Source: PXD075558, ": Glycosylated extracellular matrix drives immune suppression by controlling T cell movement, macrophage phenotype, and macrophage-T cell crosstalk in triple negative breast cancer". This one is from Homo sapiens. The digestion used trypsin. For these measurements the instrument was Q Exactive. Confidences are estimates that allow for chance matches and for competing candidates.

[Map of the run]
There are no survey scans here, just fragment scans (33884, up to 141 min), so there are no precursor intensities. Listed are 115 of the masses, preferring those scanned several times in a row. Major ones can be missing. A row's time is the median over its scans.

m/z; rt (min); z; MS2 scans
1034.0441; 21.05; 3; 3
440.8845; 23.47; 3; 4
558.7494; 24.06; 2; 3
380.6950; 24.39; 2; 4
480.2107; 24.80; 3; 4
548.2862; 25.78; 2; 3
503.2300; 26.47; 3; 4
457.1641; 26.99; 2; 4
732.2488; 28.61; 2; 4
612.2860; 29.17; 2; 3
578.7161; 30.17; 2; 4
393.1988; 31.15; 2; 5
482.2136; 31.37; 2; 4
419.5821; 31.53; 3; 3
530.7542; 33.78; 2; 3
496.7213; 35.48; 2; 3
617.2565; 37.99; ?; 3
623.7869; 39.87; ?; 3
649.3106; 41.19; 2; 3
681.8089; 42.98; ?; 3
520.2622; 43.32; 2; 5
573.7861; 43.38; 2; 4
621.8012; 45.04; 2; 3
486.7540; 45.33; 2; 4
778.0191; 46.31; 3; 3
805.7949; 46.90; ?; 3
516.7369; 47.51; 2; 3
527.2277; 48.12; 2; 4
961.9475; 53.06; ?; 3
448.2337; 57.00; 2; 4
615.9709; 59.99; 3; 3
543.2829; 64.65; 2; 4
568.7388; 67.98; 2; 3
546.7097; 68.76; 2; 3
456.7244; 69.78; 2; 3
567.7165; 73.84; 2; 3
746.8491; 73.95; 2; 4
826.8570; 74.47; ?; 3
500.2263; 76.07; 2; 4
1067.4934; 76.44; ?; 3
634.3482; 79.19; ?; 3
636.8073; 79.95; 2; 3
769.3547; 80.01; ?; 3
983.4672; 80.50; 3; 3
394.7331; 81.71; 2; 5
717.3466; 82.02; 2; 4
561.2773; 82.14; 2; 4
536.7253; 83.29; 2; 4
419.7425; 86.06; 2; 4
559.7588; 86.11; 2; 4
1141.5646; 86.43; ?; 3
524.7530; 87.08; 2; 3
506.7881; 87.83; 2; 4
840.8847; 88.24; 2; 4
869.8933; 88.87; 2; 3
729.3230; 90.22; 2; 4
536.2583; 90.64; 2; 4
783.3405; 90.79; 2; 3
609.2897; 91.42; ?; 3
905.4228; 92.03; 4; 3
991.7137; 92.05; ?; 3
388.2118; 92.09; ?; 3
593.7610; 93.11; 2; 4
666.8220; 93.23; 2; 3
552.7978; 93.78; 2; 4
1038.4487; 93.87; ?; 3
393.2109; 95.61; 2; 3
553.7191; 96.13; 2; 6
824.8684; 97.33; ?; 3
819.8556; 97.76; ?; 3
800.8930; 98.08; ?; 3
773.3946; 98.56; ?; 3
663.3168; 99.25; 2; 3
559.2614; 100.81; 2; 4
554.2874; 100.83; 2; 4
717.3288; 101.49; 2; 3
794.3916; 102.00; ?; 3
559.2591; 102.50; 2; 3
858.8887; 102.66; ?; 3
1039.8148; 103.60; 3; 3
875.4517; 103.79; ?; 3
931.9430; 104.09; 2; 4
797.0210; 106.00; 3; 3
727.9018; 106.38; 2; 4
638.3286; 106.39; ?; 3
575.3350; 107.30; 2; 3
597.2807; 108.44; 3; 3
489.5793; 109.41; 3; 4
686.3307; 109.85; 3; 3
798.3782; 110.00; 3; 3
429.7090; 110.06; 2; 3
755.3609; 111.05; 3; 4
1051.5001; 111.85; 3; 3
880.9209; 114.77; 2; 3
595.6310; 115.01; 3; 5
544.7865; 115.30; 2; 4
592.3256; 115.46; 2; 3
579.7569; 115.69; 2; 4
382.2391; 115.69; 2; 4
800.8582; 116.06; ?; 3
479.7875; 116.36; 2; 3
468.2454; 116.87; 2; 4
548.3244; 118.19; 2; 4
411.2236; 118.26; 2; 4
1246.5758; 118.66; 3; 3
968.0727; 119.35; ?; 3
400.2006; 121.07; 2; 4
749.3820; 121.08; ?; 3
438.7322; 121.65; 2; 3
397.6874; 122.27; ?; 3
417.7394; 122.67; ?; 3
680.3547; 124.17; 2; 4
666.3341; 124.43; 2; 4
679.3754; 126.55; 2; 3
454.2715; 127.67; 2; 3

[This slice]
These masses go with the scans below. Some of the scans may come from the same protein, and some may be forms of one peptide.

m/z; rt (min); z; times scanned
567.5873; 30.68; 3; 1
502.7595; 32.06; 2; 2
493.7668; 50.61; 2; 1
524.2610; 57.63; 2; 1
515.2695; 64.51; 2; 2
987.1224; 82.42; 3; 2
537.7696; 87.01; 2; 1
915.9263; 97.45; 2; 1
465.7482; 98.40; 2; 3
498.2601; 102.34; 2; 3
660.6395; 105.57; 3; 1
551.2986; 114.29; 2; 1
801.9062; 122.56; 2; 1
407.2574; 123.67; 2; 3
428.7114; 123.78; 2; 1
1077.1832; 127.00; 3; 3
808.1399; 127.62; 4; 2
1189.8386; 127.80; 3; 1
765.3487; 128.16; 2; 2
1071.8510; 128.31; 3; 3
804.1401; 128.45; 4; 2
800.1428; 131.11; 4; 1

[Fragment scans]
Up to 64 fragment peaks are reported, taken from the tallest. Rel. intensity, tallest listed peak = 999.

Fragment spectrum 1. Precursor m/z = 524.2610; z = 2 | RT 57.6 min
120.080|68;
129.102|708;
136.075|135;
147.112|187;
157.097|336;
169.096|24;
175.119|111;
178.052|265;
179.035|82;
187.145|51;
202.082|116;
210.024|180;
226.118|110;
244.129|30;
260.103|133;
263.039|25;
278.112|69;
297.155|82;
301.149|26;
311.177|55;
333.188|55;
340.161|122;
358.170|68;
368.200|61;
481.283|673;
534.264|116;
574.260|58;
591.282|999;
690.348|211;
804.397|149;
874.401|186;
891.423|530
Explained peaks: y1 at 175.12, y3 at 333.19, y5 at 534.26, y6 at 591.28, y7 at 690.35, y8 at 804.40, y9 at 891.42, b1 at 157.10, b2 at 244.13, b3 at 358.17, y6-NH3 at 574.26, y9-NH3 at 874.40, b2-H2O at 226.12, b3-H2O at 340.16, a1 at 129.10, internal-SN at 202.08, internal-SNV at 301.15
Leading candidate: (carb)-ISNVGSNSAR, probability 0.90
Protein: Collagen alpha-1(XIV) chain (COL14A1, Q05707)

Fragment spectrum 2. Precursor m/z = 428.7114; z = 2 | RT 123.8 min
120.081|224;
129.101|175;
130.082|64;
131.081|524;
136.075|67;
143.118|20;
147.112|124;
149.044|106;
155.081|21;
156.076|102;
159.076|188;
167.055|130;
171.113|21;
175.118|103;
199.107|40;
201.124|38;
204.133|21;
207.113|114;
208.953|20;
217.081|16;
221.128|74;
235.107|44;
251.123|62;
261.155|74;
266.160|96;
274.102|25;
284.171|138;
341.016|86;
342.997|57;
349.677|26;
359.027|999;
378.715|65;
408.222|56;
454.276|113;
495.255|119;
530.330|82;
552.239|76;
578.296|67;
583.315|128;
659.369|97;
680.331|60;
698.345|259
Explained peaks: y1 at 147.11, y2 at 284.17, y4 at 454.28, y5 at 583.32, y6 at 698.35, y6^2+ at 349.68, b2 at 159.08, b3 at 274.10, y1-H2O at 129.10, y2-H2O at 266.16, y6-H2O at 680.33, a2 at 131.08
Leading candidate: SADEGLHK, probability 0.98
Protein: Collagen alpha-1(XIV) chain (COL14A1, Q05707)

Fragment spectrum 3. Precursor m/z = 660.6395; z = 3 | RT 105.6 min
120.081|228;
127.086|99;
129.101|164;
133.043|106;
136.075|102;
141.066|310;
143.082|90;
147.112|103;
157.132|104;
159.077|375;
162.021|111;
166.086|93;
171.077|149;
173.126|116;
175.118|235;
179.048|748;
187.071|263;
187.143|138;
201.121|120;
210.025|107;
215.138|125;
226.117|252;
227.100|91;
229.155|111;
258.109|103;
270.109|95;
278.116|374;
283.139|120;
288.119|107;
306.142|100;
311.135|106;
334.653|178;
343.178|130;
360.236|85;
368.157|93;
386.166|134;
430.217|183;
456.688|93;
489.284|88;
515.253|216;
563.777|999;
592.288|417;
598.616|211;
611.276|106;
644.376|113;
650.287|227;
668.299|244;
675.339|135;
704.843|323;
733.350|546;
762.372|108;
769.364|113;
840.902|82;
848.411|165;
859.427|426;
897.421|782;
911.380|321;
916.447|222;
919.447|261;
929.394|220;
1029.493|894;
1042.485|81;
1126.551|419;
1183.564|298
Explained peaks: y1 at 175.12, y3 at 360.24, y6 at 675.34, y7 at 762.37, y8 at 859.43, y8^2+ at 430.22, y9 at 916.45, y10 at 1029.49, y10^2+ at 515.25, y11 at 1126.55, y11^2+ at 563.78, y12 at 1183.56, y12^2+ at 592.29, y14^2+ at 704.84, y15^2+ at 733.35, y18^2+ at 840.90, y19^2+ at 897.42, y19^3+ at 598.62, b2 at 187.07, a2 at 159.08, internal-P(ox)G-CO at 143.08, internal-P(ox)G at 171.08, internal-PQ at 226.12, internal-P(ox)GS at 258.11, internal-GPQ at 283.14, internal-P(ox)GSAG at 386.17
Leading candidate: GEP(ox)GSAGPQGPP(ox)GPSGEEGKR, probability 0.90
Protein: Collagen alpha-2(I) chain (COL1A2, P08123)

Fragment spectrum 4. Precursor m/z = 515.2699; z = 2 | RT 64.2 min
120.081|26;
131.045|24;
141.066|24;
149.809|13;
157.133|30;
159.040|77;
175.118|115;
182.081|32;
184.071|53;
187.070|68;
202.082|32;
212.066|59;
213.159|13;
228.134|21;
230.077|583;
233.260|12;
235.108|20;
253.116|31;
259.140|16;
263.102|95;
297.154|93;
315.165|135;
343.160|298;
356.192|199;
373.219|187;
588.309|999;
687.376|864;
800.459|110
Explained peaks: y1 at 175.12, y3 at 373.22, y5 at 588.31, y6 at 687.38, y7 at 800.46, b1 at 159.04, b2 at 230.08, b3 at 343.16, y2-NH3 at 259.14, y3-NH3 at 356.19, b2-H2O at 212.07, a1 at 131.05, a2 at 202.08, a3 at 315.17, internal-LV at 213.16
Leading candidate: (carb)-DALVSQPTR, probability 0.85 / something else, probability 0.15
Protein: Collagen alpha-1(XIV) chain (COL14A1, Q05707)

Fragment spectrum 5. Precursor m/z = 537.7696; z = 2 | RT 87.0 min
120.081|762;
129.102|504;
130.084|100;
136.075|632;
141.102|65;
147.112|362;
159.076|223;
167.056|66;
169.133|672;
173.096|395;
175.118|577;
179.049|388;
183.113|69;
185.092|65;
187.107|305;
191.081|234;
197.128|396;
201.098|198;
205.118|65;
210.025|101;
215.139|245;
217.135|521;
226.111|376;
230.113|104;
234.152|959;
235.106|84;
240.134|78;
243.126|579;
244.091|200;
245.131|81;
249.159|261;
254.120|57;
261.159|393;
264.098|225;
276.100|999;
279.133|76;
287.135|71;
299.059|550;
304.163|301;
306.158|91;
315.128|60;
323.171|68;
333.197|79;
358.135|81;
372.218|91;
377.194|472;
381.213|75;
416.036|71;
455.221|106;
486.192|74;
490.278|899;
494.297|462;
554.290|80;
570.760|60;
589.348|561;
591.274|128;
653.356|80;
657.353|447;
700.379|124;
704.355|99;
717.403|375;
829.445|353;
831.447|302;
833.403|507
Explained peaks: y1 at 175.12, y2 at 306.16, y3 at 377.19, y4 at 490.28, y5 at 589.35, y6 at 717.40, y7 at 831.45, b2 at 244.09, b3 at 358.14, b4 at 486.19, y6-NH3 at 700.38
Leading candidate: (carb)-AENQVLAMR, probability 0.90
Protein: B-cell receptor-associated protein 31 (BCAP31, P51572)

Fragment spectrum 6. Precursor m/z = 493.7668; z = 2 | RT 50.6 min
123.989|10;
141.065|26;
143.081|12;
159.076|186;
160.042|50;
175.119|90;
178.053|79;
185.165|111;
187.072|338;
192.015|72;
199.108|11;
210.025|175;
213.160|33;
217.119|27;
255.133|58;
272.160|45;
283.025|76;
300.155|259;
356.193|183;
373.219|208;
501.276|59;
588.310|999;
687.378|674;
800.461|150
Against scan 4, this peptide measures about 43.01 Da lighter. The peaks in common include that scan's y1, y3, y5, y6 and y7. Shifted by that mass: that scan's b2 to 187.07, b3 to 300.16.
Explained peaks: y1 at 175.12, y3 at 373.22, y4 at 501.28, y5 at 588.31, y6 at 687.38, y7 at 800.46, b2 at 187.07, b3 at 300.16, y3-NH3 at 356.19, a2 at 159.08, a3 at 272.16, internal-LV-CO at 185.17, internal-PT at 199.11, internal-LV at 213.16
Leading candidate: DALVSQPTR, probability 0.99
Protein: Collagen alpha-1(XIV) chain (COL14A1, Q05707)

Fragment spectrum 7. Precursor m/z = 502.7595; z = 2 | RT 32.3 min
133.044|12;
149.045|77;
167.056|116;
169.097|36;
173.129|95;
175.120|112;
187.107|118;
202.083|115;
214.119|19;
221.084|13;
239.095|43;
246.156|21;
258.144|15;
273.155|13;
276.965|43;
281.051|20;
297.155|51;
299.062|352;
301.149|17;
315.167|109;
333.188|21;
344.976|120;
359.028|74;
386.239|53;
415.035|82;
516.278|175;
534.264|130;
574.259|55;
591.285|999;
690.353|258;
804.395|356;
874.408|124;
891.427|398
Compared with scan 1, this peptide measures about 43.00 Da lighter. Shared peaks include scan 1's y1, y3, y5, y6, y7, y8 and y9. Moved by the same mass: that scan's b3 to 315.17.
Explained peaks: y1 at 175.12, y2 at 246.16, y3 at 333.19, y5 at 534.26, y6 at 591.29, y7 at 690.35, y8 at 804.40, y9 at 891.43, b3 at 315.17, y6-NH3 at 574.26, y9-NH3 at 874.41, b3-H2O at 297.16, a2 at 173.13, internal-SN at 202.08, internal-NV at 214.12, internal-SNV at 301.15
Leading candidate: ISNVGSNSAR, probability 0.99
Protein: Collagen alpha-1(XIV) chain (COL14A1, Q05707)

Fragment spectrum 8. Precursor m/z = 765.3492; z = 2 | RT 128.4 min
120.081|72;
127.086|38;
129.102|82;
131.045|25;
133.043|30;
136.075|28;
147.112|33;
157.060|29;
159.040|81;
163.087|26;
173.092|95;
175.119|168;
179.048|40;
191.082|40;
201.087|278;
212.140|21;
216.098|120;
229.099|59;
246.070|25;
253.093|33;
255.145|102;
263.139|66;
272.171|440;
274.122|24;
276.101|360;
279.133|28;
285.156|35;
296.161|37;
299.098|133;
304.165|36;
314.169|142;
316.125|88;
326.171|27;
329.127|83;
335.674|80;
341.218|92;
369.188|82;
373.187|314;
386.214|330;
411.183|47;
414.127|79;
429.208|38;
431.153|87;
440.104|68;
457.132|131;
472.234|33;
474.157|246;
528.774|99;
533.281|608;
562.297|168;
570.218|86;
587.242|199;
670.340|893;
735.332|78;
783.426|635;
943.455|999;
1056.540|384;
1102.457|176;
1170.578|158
Explained peaks: y1 at 175.12, y2 at 272.17, y3 at 386.21, y4 at 533.28, y5 at 670.34, y6 at 783.43, y7 at 943.46, y7^2+ at 472.23, y8 at 1056.54, y8^2+ at 528.77, y9 at 1170.58, b1 at 159.04, b2 at 246.07, b4 at 474.16, b5 at 587.24, y2-NH3 at 255.15, y3-NH3 at 369.19, b4-NH3 at 457.13, b5-NH3 at 570.22, a1 at 131.05, internal-LC(cam) at 274.12, internal-SNN at 316.13, internal-C(cam)LH at 411.18, internal-SNNL at 429.21, immonium F at 120.08, immonium C(cam) at 133.04
Leading candidate: (carb)-DSNNLC(cam)LHFNPR, probability 0.85 / something else, probability 0.15
Protein: Galectin-1 (LGALS1, P09382)

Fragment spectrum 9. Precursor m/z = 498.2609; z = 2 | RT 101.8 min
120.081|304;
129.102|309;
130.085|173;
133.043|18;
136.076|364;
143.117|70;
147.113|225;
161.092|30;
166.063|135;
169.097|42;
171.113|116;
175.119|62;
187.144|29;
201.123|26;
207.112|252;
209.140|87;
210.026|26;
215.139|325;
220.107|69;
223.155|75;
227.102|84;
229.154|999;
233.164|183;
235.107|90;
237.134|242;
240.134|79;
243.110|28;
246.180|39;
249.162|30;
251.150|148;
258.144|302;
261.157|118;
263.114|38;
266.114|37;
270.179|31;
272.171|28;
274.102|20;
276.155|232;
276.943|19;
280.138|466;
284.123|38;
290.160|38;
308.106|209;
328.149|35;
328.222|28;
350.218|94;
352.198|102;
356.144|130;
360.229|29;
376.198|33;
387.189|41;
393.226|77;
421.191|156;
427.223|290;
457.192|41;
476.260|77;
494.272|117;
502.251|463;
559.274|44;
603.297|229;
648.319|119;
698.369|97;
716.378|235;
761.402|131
Explained peaks: y1 at 147.11, y2 at 276.16, y4 at 502.25, y5 at 603.30, y6 at 716.38, y7^2+ at 427.22, b2 at 280.14, b3 at 393.23, b4 at 494.27, y1-H2O at 129.10, y1-NH3 at 130.09, y2-H2O at 258.14, y3-H2O at 387.19, y6-H2O at 698.37, b4-H2O at 476.26, internal-TPE at 328.15, internal-HLT at 352.20, internal-PEE at 356.14, internal-TPEE at 457.19
Leading candidate: (carb)-VHLTPEEK, probability 0.90
Protein: Hemoglobin subunit beta (HBB, P68871) (or a close relative)

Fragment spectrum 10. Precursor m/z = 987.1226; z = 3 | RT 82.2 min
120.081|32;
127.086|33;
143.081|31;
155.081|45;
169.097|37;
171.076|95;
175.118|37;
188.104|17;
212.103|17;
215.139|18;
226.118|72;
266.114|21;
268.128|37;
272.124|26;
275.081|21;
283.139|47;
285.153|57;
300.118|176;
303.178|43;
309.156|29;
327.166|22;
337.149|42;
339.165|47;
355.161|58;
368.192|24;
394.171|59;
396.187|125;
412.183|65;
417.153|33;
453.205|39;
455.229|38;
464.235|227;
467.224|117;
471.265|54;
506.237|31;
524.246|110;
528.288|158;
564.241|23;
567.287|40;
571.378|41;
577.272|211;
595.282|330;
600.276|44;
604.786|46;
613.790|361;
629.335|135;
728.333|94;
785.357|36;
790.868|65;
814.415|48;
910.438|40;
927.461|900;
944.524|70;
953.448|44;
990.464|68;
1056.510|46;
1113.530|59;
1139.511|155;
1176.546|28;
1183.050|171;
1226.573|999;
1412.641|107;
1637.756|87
Explained peaks: y1 at 175.12, y3 at 303.18, y5 at 471.27, y6 at 528.29, y7 at 629.34, y9 at 814.42, y10 at 927.46, y10^2+ at 464.24, y11 at 1056.51, y12 at 1113.53, y13 at 1226.57, y13^2+ at 613.79, y15 at 1412.64, y17^2+ at 790.87, y18 at 1637.76, y25^2+ at 1183.05, b2 at 155.08, b3 at 268.13, b5 at 396.19, b6 at 467.22, b7 at 524.25, b8 at 595.28, b12 at 990.46, y10-NH3 at 910.44, y10-H2O^2+ at 455.23, y13-H2O^2+ at 604.79, b7-H2O at 506.24, b8-H2O at 577.27, b14-H2O at 1176.55, a2 at 127.09, a5 at 368.19, a8 at 567.29, internal-AA at 143.08, internal-PA at 169.10, internal-P(ox)G at 171.08, internal-PQ at 226.12, internal-GPQ at 283.14, internal-GEP(ox) at 300.12, internal-TGPA at 327.17, internal-PP(ox)GA at 339.17, internal-PAGE at 355.16, internal-P(ox)GPQG at 453.21, internal-P(ox)GPQGF at 600.28, immonium F at 120.08
Leading candidate: GPP(ox)GAAGAP(ox)GPQGFQGPAGEP(ox)GEP(ox)GQTGPAGAR, probability 0.65 / something else, probability 0.35
Protein: Collagen alpha-2(I) chain (COL1A2, P08123), if the peptide is right

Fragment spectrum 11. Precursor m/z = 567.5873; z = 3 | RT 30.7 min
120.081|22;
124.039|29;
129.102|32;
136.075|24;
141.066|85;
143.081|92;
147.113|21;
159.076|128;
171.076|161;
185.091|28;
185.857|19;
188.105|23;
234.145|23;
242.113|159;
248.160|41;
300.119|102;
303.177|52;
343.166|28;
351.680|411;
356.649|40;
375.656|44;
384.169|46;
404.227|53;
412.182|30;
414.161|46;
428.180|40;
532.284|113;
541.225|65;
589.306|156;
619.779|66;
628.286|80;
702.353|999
Explained peaks: y3 at 303.18, y4 at 404.23, y5 at 532.28, y6 at 589.31, y7 at 702.35, y7^2+ at 351.68, b3 at 300.12, b5 at 428.18, b6 at 541.23, y7-NH3^2+ at 343.17, y13-H2O^2+ at 628.29, a2 at 159.08, internal-P(ox)G-CO at 143.08, internal-P(ox)G at 171.08, internal-AP(ox) at 185.09, internal-P(ox)GA at 242.11, internal-P(ox)GAP(ox)G at 412.18, internal-P(ox)GEN at 414.16
Leading candidate: GEP(ox)GAP(ox)GENGTP(ox)GQTGAR, probability 0.35 / something else, probability 0.65
Protein: Collagen alpha-2(I) chain (COL1A2, P08123), if the peptide is right

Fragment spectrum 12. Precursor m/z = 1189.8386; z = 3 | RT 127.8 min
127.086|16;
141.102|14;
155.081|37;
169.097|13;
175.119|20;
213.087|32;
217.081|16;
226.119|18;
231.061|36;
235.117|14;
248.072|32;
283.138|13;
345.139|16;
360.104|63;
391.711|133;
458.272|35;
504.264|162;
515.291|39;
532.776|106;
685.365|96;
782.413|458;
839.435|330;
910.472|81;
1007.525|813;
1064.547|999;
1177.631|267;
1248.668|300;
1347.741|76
Explained peaks: y1 at 175.12, y4 at 458.27, y5 at 515.29, y7 at 685.37, y8 at 782.41, y8^2+ at 391.71, y9 at 839.44, y10 at 910.47, y11 at 1007.53, y11^2+ at 504.26, y12 at 1064.55, y12^2+ at 532.78, y13 at 1177.63, y14 at 1248.67, y15 at 1347.74, b2 at 231.06, b3 at 360.10, internal-GP-CO at 127.09, internal-PA-CO at 141.10, internal-GP at 155.08, internal-PA at 169.10, internal-PD at 213.09, internal-ES at 217.08, internal-GPA at 226.12, internal-PH at 235.12, internal-SC(cam) at 248.07, internal-GPAG at 283.14, internal-ETN at 345.14
Leading candidate: DDESC(cam)PDLPHSC(cam)SC(cam)SETNEVALGPAGPP(ox)GGP(ox)GLR, probability 0.40 / something else, probability 0.60
Protein: Collagen alpha-1(XIV) chain (COL14A1, Q05707), if the peptide is right

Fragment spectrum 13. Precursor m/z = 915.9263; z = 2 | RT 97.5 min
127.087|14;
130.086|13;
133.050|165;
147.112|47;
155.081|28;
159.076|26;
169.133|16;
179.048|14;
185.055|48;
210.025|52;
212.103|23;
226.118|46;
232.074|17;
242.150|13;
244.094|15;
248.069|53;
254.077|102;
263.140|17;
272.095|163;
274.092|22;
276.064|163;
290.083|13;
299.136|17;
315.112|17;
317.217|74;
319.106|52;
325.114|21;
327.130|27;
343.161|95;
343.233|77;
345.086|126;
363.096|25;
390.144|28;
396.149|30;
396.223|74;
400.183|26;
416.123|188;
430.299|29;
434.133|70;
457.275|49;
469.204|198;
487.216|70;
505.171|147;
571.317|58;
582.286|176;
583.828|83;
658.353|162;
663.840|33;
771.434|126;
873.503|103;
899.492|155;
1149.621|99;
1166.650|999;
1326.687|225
Explained peaks: y1 at 147.11, y3 at 343.23, y4 at 457.28, y5 at 571.32, y6 at 658.35, y7 at 771.43, y8 at 899.49, y11 at 1166.65, y11^2+ at 583.83, y12 at 1326.69, y12^2+ at 663.84, b2 at 276.06, b3 at 363.10, b4 at 434.13, b5 at 505.17, y1-NH3 at 130.09, y11-NH3 at 1149.62, b3-H2O at 345.09, b4-H2O at 416.12, a2 at 248.07, internal-PG-CO at 127.09, internal-PG at 155.08, internal-SA at 159.08, internal-NP at 212.10, internal-AC(cam) at 232.07, internal-LQ at 242.15, internal-C(cam)PG at 315.11, internal-C(cam)SA at 319.11, internal-C(cam)SAA at 390.14, internal-PGLQ at 396.22
Leading candidate: N(deam)C(cam)SAAC(cam)PGLQLSNNPVK, probability 0.99
Protein: Integrin beta-2 (ITGB2, P05107)

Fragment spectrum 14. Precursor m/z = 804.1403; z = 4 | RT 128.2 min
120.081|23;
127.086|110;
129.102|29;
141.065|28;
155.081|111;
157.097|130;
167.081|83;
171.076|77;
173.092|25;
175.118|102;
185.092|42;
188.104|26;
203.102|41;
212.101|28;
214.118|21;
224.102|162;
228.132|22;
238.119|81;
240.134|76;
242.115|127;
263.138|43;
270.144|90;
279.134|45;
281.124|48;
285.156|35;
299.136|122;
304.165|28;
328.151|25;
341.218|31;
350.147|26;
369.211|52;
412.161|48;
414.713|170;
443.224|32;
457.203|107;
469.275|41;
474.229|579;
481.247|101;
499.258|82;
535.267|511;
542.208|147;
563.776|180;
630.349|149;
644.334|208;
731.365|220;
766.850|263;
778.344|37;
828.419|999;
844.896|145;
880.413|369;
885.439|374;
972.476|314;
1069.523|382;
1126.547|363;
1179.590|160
Explained peaks: y1 at 175.12, y4 at 474.23, y6 at 644.33, y7 at 731.37, y8 at 828.42, y8^2+ at 414.71, y9 at 885.44, y9^2+ at 443.22, y10 at 972.48, y11 at 1069.52, y11^2+ at 535.27, y12 at 1126.55, y12^2+ at 563.78, b2 at 155.08, b3 at 242.12, b4 at 299.14, b17^2+ at 766.85, b19^2+ at 844.90, b20^2+ at 880.41, y4-NH3 at 457.20, y5-H2O^2+ at 285.16, b3-H2O at 224.10, b4-H2O at 281.12, a2 at 127.09, a3 at 214.12, internal-GV-CO at 129.10, internal-GV at 157.10, internal-PS-H2O at 167.08, internal-P(ox)G at 171.08, internal-TA at 173.09, internal-PS at 185.09, internal-VGA at 228.13, internal-P(ox)GV at 270.14, internal-P(ox)GVV at 369.21
Leading candidate: GPSGPP(ox)GPDGNKGEP(ox)GVVGAVGTAGPSGPSGLP(ox)GER, probability 0.30 / something else, probability 0.70
Protein: Collagen alpha-2(I) chain (COL1A2, P08123), if the peptide is right

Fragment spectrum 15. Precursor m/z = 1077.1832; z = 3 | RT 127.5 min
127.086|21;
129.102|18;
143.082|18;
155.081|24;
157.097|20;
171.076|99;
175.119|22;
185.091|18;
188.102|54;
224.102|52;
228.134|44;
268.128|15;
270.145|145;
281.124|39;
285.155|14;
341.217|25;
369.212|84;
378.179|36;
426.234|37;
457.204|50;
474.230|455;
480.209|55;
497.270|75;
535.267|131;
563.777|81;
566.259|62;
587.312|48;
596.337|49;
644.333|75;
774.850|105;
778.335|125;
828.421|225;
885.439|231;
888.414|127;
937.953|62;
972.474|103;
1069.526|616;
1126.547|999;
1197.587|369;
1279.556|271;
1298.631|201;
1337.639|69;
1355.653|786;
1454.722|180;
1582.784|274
Explained peaks: y1 at 175.12, y4 at 474.23, y5 at 587.31, y6 at 644.33, y8 at 828.42, y9 at 885.44, y10 at 972.47, y11 at 1069.53, y11^2+ at 535.27, y12 at 1126.55, y12^2+ at 563.78, y13 at 1197.59, y14 at 1298.63, y15 at 1355.65, y16 at 1454.72, y18 at 1582.78, b2 at 155.08, b7 at 566.26, b14 at 1279.56, b17^2+ at 774.85, b20^2+ at 888.41, b21^2+ at 937.95, y4-NH3 at 457.20, y5-H2O^2+ at 285.16, y15-H2O at 1337.64, b3-H2O at 224.10, b4-H2O at 281.12, b5-H2O at 378.18, a2 at 127.09, internal-GV-CO at 129.10, internal-P(ox)G-CO at 143.08, internal-GV at 157.10, internal-P(ox)G at 171.08, internal-PS at 185.09, internal-VGA at 228.13, internal-GPP(ox) at 268.13, internal-P(ox)GV at 270.15, internal-P(ox)GVV at 369.21, internal-P(ox)GVVG at 426.23, internal-P(ox)GVVGA at 497.27
Leading candidate: GPSGPP(ox)GP(ox)DGNKGEP(ox)GVVGAVGTAGPSGPSGLP(ox)GER, probability 0.70 / something else, probability 0.30
Protein: Collagen alpha-2(I) chain (COL1A2, P08123), if the peptide is right

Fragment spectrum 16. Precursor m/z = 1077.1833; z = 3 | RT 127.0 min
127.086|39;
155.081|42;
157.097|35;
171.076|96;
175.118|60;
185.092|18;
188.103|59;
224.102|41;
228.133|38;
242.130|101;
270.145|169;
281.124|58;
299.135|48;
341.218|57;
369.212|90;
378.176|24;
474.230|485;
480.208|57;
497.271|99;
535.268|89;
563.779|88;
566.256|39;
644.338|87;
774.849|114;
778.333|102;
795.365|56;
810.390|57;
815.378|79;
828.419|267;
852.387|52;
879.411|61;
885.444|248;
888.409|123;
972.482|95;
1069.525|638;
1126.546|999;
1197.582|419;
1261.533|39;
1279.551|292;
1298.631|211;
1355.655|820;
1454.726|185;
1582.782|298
Explained peaks: y1 at 175.12, y4 at 474.23, y6 at 644.34, y8 at 828.42, y9 at 885.44, y10 at 972.48, y11 at 1069.53, y11^2+ at 535.27, y12 at 1126.55, y12^2+ at 563.78, y13 at 1197.58, y14 at 1298.63, y15 at 1355.66, y16 at 1454.73, y18 at 1582.78, b2 at 155.08, b4 at 299.14, b7 at 566.26, b14 at 1279.55, b17^2+ at 774.85, b20^2+ at 888.41, b3-H2O at 224.10, b4-H2O at 281.12, b5-H2O at 378.18, b14-H2O at 1261.53, b18-H2O^2+ at 815.38, b20-H2O^2+ at 879.41, a2 at 127.09, internal-GV at 157.10, internal-P(ox)G at 171.08, internal-PS at 185.09, internal-VGA at 228.13, internal-P(ox)GV at 270.15, internal-P(ox)GVV at 369.21, internal-P(ox)GVVGA at 497.27
Leading candidate: GPSGPP(ox)GP(ox)DGNKGEP(ox)GVVGAVGTAGPSGPSGLP(ox)GER, probability 0.70 / something else, probability 0.30
Protein: Collagen alpha-2(I) chain (COL1A2, P08123), if the peptide is right

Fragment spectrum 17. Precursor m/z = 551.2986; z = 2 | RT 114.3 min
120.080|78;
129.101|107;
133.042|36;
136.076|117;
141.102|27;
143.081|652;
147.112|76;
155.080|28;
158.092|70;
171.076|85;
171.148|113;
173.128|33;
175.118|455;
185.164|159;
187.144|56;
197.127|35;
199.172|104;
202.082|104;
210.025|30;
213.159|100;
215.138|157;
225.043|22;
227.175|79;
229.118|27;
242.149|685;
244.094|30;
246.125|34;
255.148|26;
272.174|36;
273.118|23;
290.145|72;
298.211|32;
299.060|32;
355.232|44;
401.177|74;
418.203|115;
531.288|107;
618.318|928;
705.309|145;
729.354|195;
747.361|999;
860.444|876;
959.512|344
Explained peaks: y1 at 175.12, y2 at 290.15, y3 at 418.20, y4 at 531.29, y5 at 618.32, y6 at 747.36, y7 at 860.44, y8 at 959.51, b1 at 143.08, b2 at 242.15, b3 at 355.23, y1-NH3 at 158.09, y2-NH3 at 273.12, y3-NH3 at 401.18, y6-H2O at 729.35, internal-VI-CO at 185.16, internal-VI at 213.16, internal-QD at 244.09
Leading candidate: (carb)-VVIESLQDR, probability 0.90
Protein: Collagen alpha-1(XIV) chain (COL14A1, Q05707)

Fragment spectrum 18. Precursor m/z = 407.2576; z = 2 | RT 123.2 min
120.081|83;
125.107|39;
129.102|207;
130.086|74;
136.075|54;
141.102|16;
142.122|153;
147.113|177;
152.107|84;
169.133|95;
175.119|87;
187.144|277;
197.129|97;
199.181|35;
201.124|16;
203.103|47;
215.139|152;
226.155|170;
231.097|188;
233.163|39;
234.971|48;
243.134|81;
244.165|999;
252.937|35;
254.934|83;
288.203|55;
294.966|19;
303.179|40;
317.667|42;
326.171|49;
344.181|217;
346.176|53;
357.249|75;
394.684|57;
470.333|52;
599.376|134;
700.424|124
Explained peaks: y1 at 147.11, y2 at 244.17, y3 at 357.25, y4 at 470.33, y5 at 599.38, y6 at 700.42, b2 at 215.14, b3 at 344.18, y1-H2O at 129.10, y1-NH3 at 130.09, y2-H2O at 226.16, b2-H2O at 197.13, b3-H2O at 326.17, a2 at 187.14, internal-TE-CO at 203.10, internal-TE at 231.10, internal-EI at 243.13
Leading candidate: LTEIIPK, probability 0.99
Protein: Integrin beta-2 (ITGB2, P05107)

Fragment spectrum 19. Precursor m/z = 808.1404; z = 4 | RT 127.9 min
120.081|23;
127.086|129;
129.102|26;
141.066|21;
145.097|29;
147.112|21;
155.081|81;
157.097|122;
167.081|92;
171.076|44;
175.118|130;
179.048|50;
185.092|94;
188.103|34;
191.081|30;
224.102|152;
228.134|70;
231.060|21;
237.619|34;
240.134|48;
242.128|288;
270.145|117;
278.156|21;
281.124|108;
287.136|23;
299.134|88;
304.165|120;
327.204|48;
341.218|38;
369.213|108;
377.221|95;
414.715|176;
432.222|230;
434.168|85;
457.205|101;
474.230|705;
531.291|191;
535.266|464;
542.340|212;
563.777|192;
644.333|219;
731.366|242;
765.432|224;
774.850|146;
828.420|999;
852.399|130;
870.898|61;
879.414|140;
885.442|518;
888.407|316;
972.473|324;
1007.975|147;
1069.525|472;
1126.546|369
Explained peaks: y1 at 175.12, y4 at 474.23, y4^2+ at 237.62, y6 at 644.33, y7 at 731.37, y8 at 828.42, y8^2+ at 414.72, y9 at 885.44, y10 at 972.47, y11 at 1069.53, y11^2+ at 535.27, y12 at 1126.55, y12^2+ at 563.78, b2 at 155.08, b4 at 299.13, b17^2+ at 774.85, b20^2+ at 888.41, y2-NH3 at 287.14, y4-NH3 at 457.21, b3-H2O at 224.10, b4-H2O at 281.12, b20-H2O^2+ at 879.41, b23-H2O^2+ at 1007.98, a2 at 127.09, internal-GV-CO at 129.10, internal-GV at 157.10, internal-PS-H2O at 167.08, internal-GP(ox) at 171.08, internal-PS at 185.09, internal-VGA at 228.13, internal-P(ox)GV at 270.15, internal-VVGA at 327.20, internal-P(ox)GVV at 369.21
Leading candidate: GPSGP(ox)P(ox)GPDGNKGEP(ox)GVVGAVGTAGPSGPSGLP(ox)GER, probability 0.20 / GPSGPP(ox)GP(ox)DGNKGEP(ox)GVVGAVGTAGPSGPSGLP(ox)GER, probability 0.20 / something else, probability 0.60
These differ only in where the modification sits.
Protein: Collagen alpha-2(I) chain (COL1A2, P08123), if the peptide is right

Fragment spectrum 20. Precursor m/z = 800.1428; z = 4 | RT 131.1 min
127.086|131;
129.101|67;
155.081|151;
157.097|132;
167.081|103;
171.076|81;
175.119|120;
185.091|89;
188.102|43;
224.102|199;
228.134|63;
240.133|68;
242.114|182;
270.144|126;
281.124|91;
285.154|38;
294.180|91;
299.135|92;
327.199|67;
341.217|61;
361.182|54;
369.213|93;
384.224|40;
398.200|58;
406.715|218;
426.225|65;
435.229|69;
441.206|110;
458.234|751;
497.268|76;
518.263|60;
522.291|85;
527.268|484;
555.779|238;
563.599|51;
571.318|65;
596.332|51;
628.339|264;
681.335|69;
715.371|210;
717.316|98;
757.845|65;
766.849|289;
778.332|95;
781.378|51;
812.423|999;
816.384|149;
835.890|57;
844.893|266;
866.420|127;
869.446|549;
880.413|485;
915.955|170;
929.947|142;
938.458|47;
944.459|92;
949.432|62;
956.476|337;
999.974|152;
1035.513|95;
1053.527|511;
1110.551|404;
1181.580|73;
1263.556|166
Explained peaks: y1 at 175.12, y3 at 361.18, y4 at 458.23, y5 at 571.32, y6 at 628.34, y7 at 715.37, y8 at 812.42, y8^2+ at 406.72, y9 at 869.45, y9^2+ at 435.23, y10 at 956.48, y11 at 1053.53, y11^2+ at 527.27, y12 at 1110.55, y12^2+ at 555.78, y13 at 1181.58, b2 at 155.08, b3 at 242.11, b4 at 299.14, b9 at 778.33, b14 at 1263.56, b16^2+ at 717.32, b17^2+ at 766.85, b18^2+ at 816.38, b19^2+ at 844.89, b20^2+ at 880.41, b21^2+ at 929.95, y4-NH3 at 441.21, y8-NH3^2+ at 398.20, y9-H2O^2+ at 426.23, y10-H2O at 938.46, y11-H2O at 1035.51, y11-H2O^2+ at 518.26, b3-H2O at 224.10, b4-H2O at 281.12, b17-H2O^2+ at 757.85, b19-H2O^2+ at 835.89, b23-H2O^2+ at 999.97, a2 at 127.09, internal-GV-CO at 129.10, internal-GV at 157.10, internal-PS-H2O at 167.08, internal-P(ox)G at 171.08, internal-PS at 185.09, internal-VGA at 228.13, internal-P(ox)GV at 270.14, internal-GAVG at 285.15, internal-P(ox)GVV at 369.21, internal-P(ox)GVVGA at 497.27
Leading candidate: GPSGPP(ox)GPDGNKGEP(ox)GVVGAVGTAGPSGPSGLPGER, probability 0.65 / something else, probability 0.35
Protein: Collagen alpha-2(I) chain (COL1A2, P08123), if the peptide is right

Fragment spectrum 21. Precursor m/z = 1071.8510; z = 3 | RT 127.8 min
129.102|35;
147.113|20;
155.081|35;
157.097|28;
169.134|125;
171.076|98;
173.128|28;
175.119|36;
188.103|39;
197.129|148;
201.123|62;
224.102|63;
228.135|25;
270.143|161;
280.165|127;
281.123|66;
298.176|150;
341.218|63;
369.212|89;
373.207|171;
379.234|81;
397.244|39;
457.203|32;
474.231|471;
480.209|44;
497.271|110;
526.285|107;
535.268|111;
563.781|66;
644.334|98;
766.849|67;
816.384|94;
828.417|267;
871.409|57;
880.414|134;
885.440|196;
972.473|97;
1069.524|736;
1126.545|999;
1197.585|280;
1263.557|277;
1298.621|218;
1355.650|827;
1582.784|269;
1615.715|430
Explained peaks: y1 at 175.12, y4 at 474.23, y6 at 644.33, y8 at 828.42, y9 at 885.44, y10 at 972.47, y11 at 1069.52, y11^2+ at 535.27, y12 at 1126.55, y12^2+ at 563.78, y13 at 1197.59, y14 at 1298.62, y15 at 1355.65, y18 at 1582.78, b2 at 155.08, b14 at 1263.56, b17^2+ at 766.85, b18^2+ at 816.38, b20^2+ at 880.41, y4-NH3 at 457.20, b3-H2O at 224.10, b4-H2O at 281.12, b20-H2O^2+ at 871.41, internal-GV-CO at 129.10, internal-GV at 157.10, internal-P(ox)G at 171.08, internal-VGA at 228.14, internal-P(ox)GV at 270.14, internal-P(ox)GVV at 369.21, internal-PP(ox)GPD at 480.21, internal-P(ox)GVVGA at 497.27
Leading candidate: GPSGPP(ox)GPDGNKGEP(ox)GVVGAVGTAGPSGPSGLP(ox)GER, probability 0.35 / something else, probability 0.65
Protein: Collagen alpha-2(I) chain (COL1A2, P08123), if the peptide is right

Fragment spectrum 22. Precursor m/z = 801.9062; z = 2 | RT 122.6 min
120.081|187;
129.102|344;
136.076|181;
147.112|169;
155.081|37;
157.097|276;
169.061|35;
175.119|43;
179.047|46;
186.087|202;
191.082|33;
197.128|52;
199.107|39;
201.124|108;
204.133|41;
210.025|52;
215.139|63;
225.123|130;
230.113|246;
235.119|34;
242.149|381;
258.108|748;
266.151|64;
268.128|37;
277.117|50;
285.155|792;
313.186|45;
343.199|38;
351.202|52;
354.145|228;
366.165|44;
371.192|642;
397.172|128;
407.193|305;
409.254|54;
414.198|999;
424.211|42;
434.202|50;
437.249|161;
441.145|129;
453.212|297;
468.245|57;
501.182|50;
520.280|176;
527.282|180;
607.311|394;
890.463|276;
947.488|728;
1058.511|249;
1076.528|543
Explained peaks: y1 at 147.11, y3 at 407.19, y4 at 520.28, y5 at 607.31, y8 at 890.46, y9 at 947.49, y10 at 1076.53, b1 at 157.10, b2 at 285.16, b3 at 414.20, b4 at 527.28, y10-H2O at 1058.51, b2-NH3 at 268.13, b3-NH3 at 397.17, a1 at 129.10, internal-GP at 155.08, internal-SI at 201.12, internal-QE-CO at 230.11, internal-QE at 258.11, internal-QEI at 371.19
Leading candidate: (carb)-LQEIEGPSVSIMEK, probability 0.90
Protein: Collagen alpha-1(XIV) chain (COL14A1, Q05707)

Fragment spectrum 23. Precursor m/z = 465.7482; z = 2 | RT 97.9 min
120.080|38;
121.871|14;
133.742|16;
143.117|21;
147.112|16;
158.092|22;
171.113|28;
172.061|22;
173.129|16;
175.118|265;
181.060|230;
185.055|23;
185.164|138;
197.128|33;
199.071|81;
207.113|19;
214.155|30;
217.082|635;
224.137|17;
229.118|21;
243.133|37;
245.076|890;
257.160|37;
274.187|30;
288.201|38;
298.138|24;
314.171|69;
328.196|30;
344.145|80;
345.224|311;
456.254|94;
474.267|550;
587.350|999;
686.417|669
Explained peaks: y1 at 175.12, y2 at 274.19, y3 at 345.22, y4 at 474.27, y5 at 587.35, y6 at 686.42, b2 at 245.08, b3 at 344.15, y1-NH3 at 158.09, y2-NH3 at 257.16, y3-NH3 at 328.20, y4-H2O at 456.25, a2 at 217.08, internal-AV-CO at 143.12, internal-AV at 171.11, internal-EV at 229.12, internal-IE at 243.13, internal-IEA at 314.17
Leading candidate: DEVIEAVR, probability 0.99
Protein: Collagen alpha-1(XIV) chain (COL14A1, Q05707)

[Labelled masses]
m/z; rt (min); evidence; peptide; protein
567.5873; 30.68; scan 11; GEP(ox)GAP(ox)GENGTP(ox)GQTGAR (only a guess); COL1A2, if the peptide is right
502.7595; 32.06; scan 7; ISNVGSNSAR; COL14A1
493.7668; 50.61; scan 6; DALVSQPTR; COL14A1
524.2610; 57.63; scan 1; (carb)-ISNVGSNSAR; COL14A1
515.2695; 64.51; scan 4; (carb)-DALVSQPTR; COL14A1
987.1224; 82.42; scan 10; GPP(ox)GAAGAP(ox)GPQGFQGPAGEP(ox)GEP(ox)GQTGPAGAR (uncertain); COL1A2, if the peptide is right
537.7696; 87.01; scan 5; (carb)-AENQVLAMR; BCAP31
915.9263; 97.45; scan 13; N(deam)C(cam)SAAC(cam)PGLQLSNNPVK; ITGB2
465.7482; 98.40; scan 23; DEVIEAVR; COL14A1
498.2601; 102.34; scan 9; (carb)-VHLTPEEK; HBB (or a close relative)
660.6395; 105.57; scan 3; GEP(ox)GSAGPQGPP(ox)GPSGEEGKR; COL1A2
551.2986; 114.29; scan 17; (carb)-VVIESLQDR; COL14A1
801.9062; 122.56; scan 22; (carb)-LQEIEGPSVSIMEK; COL14A1
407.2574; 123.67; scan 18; LTEIIPK; ITGB2
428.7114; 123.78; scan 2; SADEGLHK; COL14A1
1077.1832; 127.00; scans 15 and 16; GPSGPP(ox)GP(ox)DGNKGEP(ox)GVVGAVGTAGPSGPSGLP(ox)GER (uncertain); COL1A2, if the peptide is right
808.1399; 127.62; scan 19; GPSGP(ox)P(ox)GPDGNKGEP(ox)GVVGAVGTAGPSGPSGLP(ox)GER (only a guess); COL1A2, if the peptide is right
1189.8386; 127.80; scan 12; DDESC(cam)PDLPHSC(cam)SC(cam)SETNEVALGPAGPP(ox)GGP(ox)GLR (only a guess); COL14A1, if the peptide is right
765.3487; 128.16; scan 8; (carb)-DSNNLC(cam)LHFNPR; LGALS1
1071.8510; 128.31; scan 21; GPSGPP(ox)GPDGNKGEP(ox)GVVGAVGTAGPSGPSGLP(ox)GER (only a guess); COL1A2, if the peptide is right
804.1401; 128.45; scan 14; GPSGPP(ox)GPDGNKGEP(ox)GVVGAVGTAGPSGPSGLP(ox)GER (only a guess); COL1A2, if the peptide is right
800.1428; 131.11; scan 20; GPSGPP(ox)GPDGNKGEP(ox)GVVGAVGTAGPSGPSGLPGER (uncertain); COL1A2, if the peptide is right

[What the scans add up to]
- Scans 1, 2, 4, 6, 7, 17, 22 and 23: 6 peptides of Collagen alpha-1(XIV) chain (COL14A1, Q05707). These scans cover residues 219-226, 543-552, 648-655, 950-958, 991-1004 and 1267-1275 of its 1796 residues. Scan 12 may belong here too.
- Scans 13 and 18: 2 peptides of Integrin beta-2 (ITGB2, P05107). These scans cover residues 333-339 and 642-658 of its 769 residues.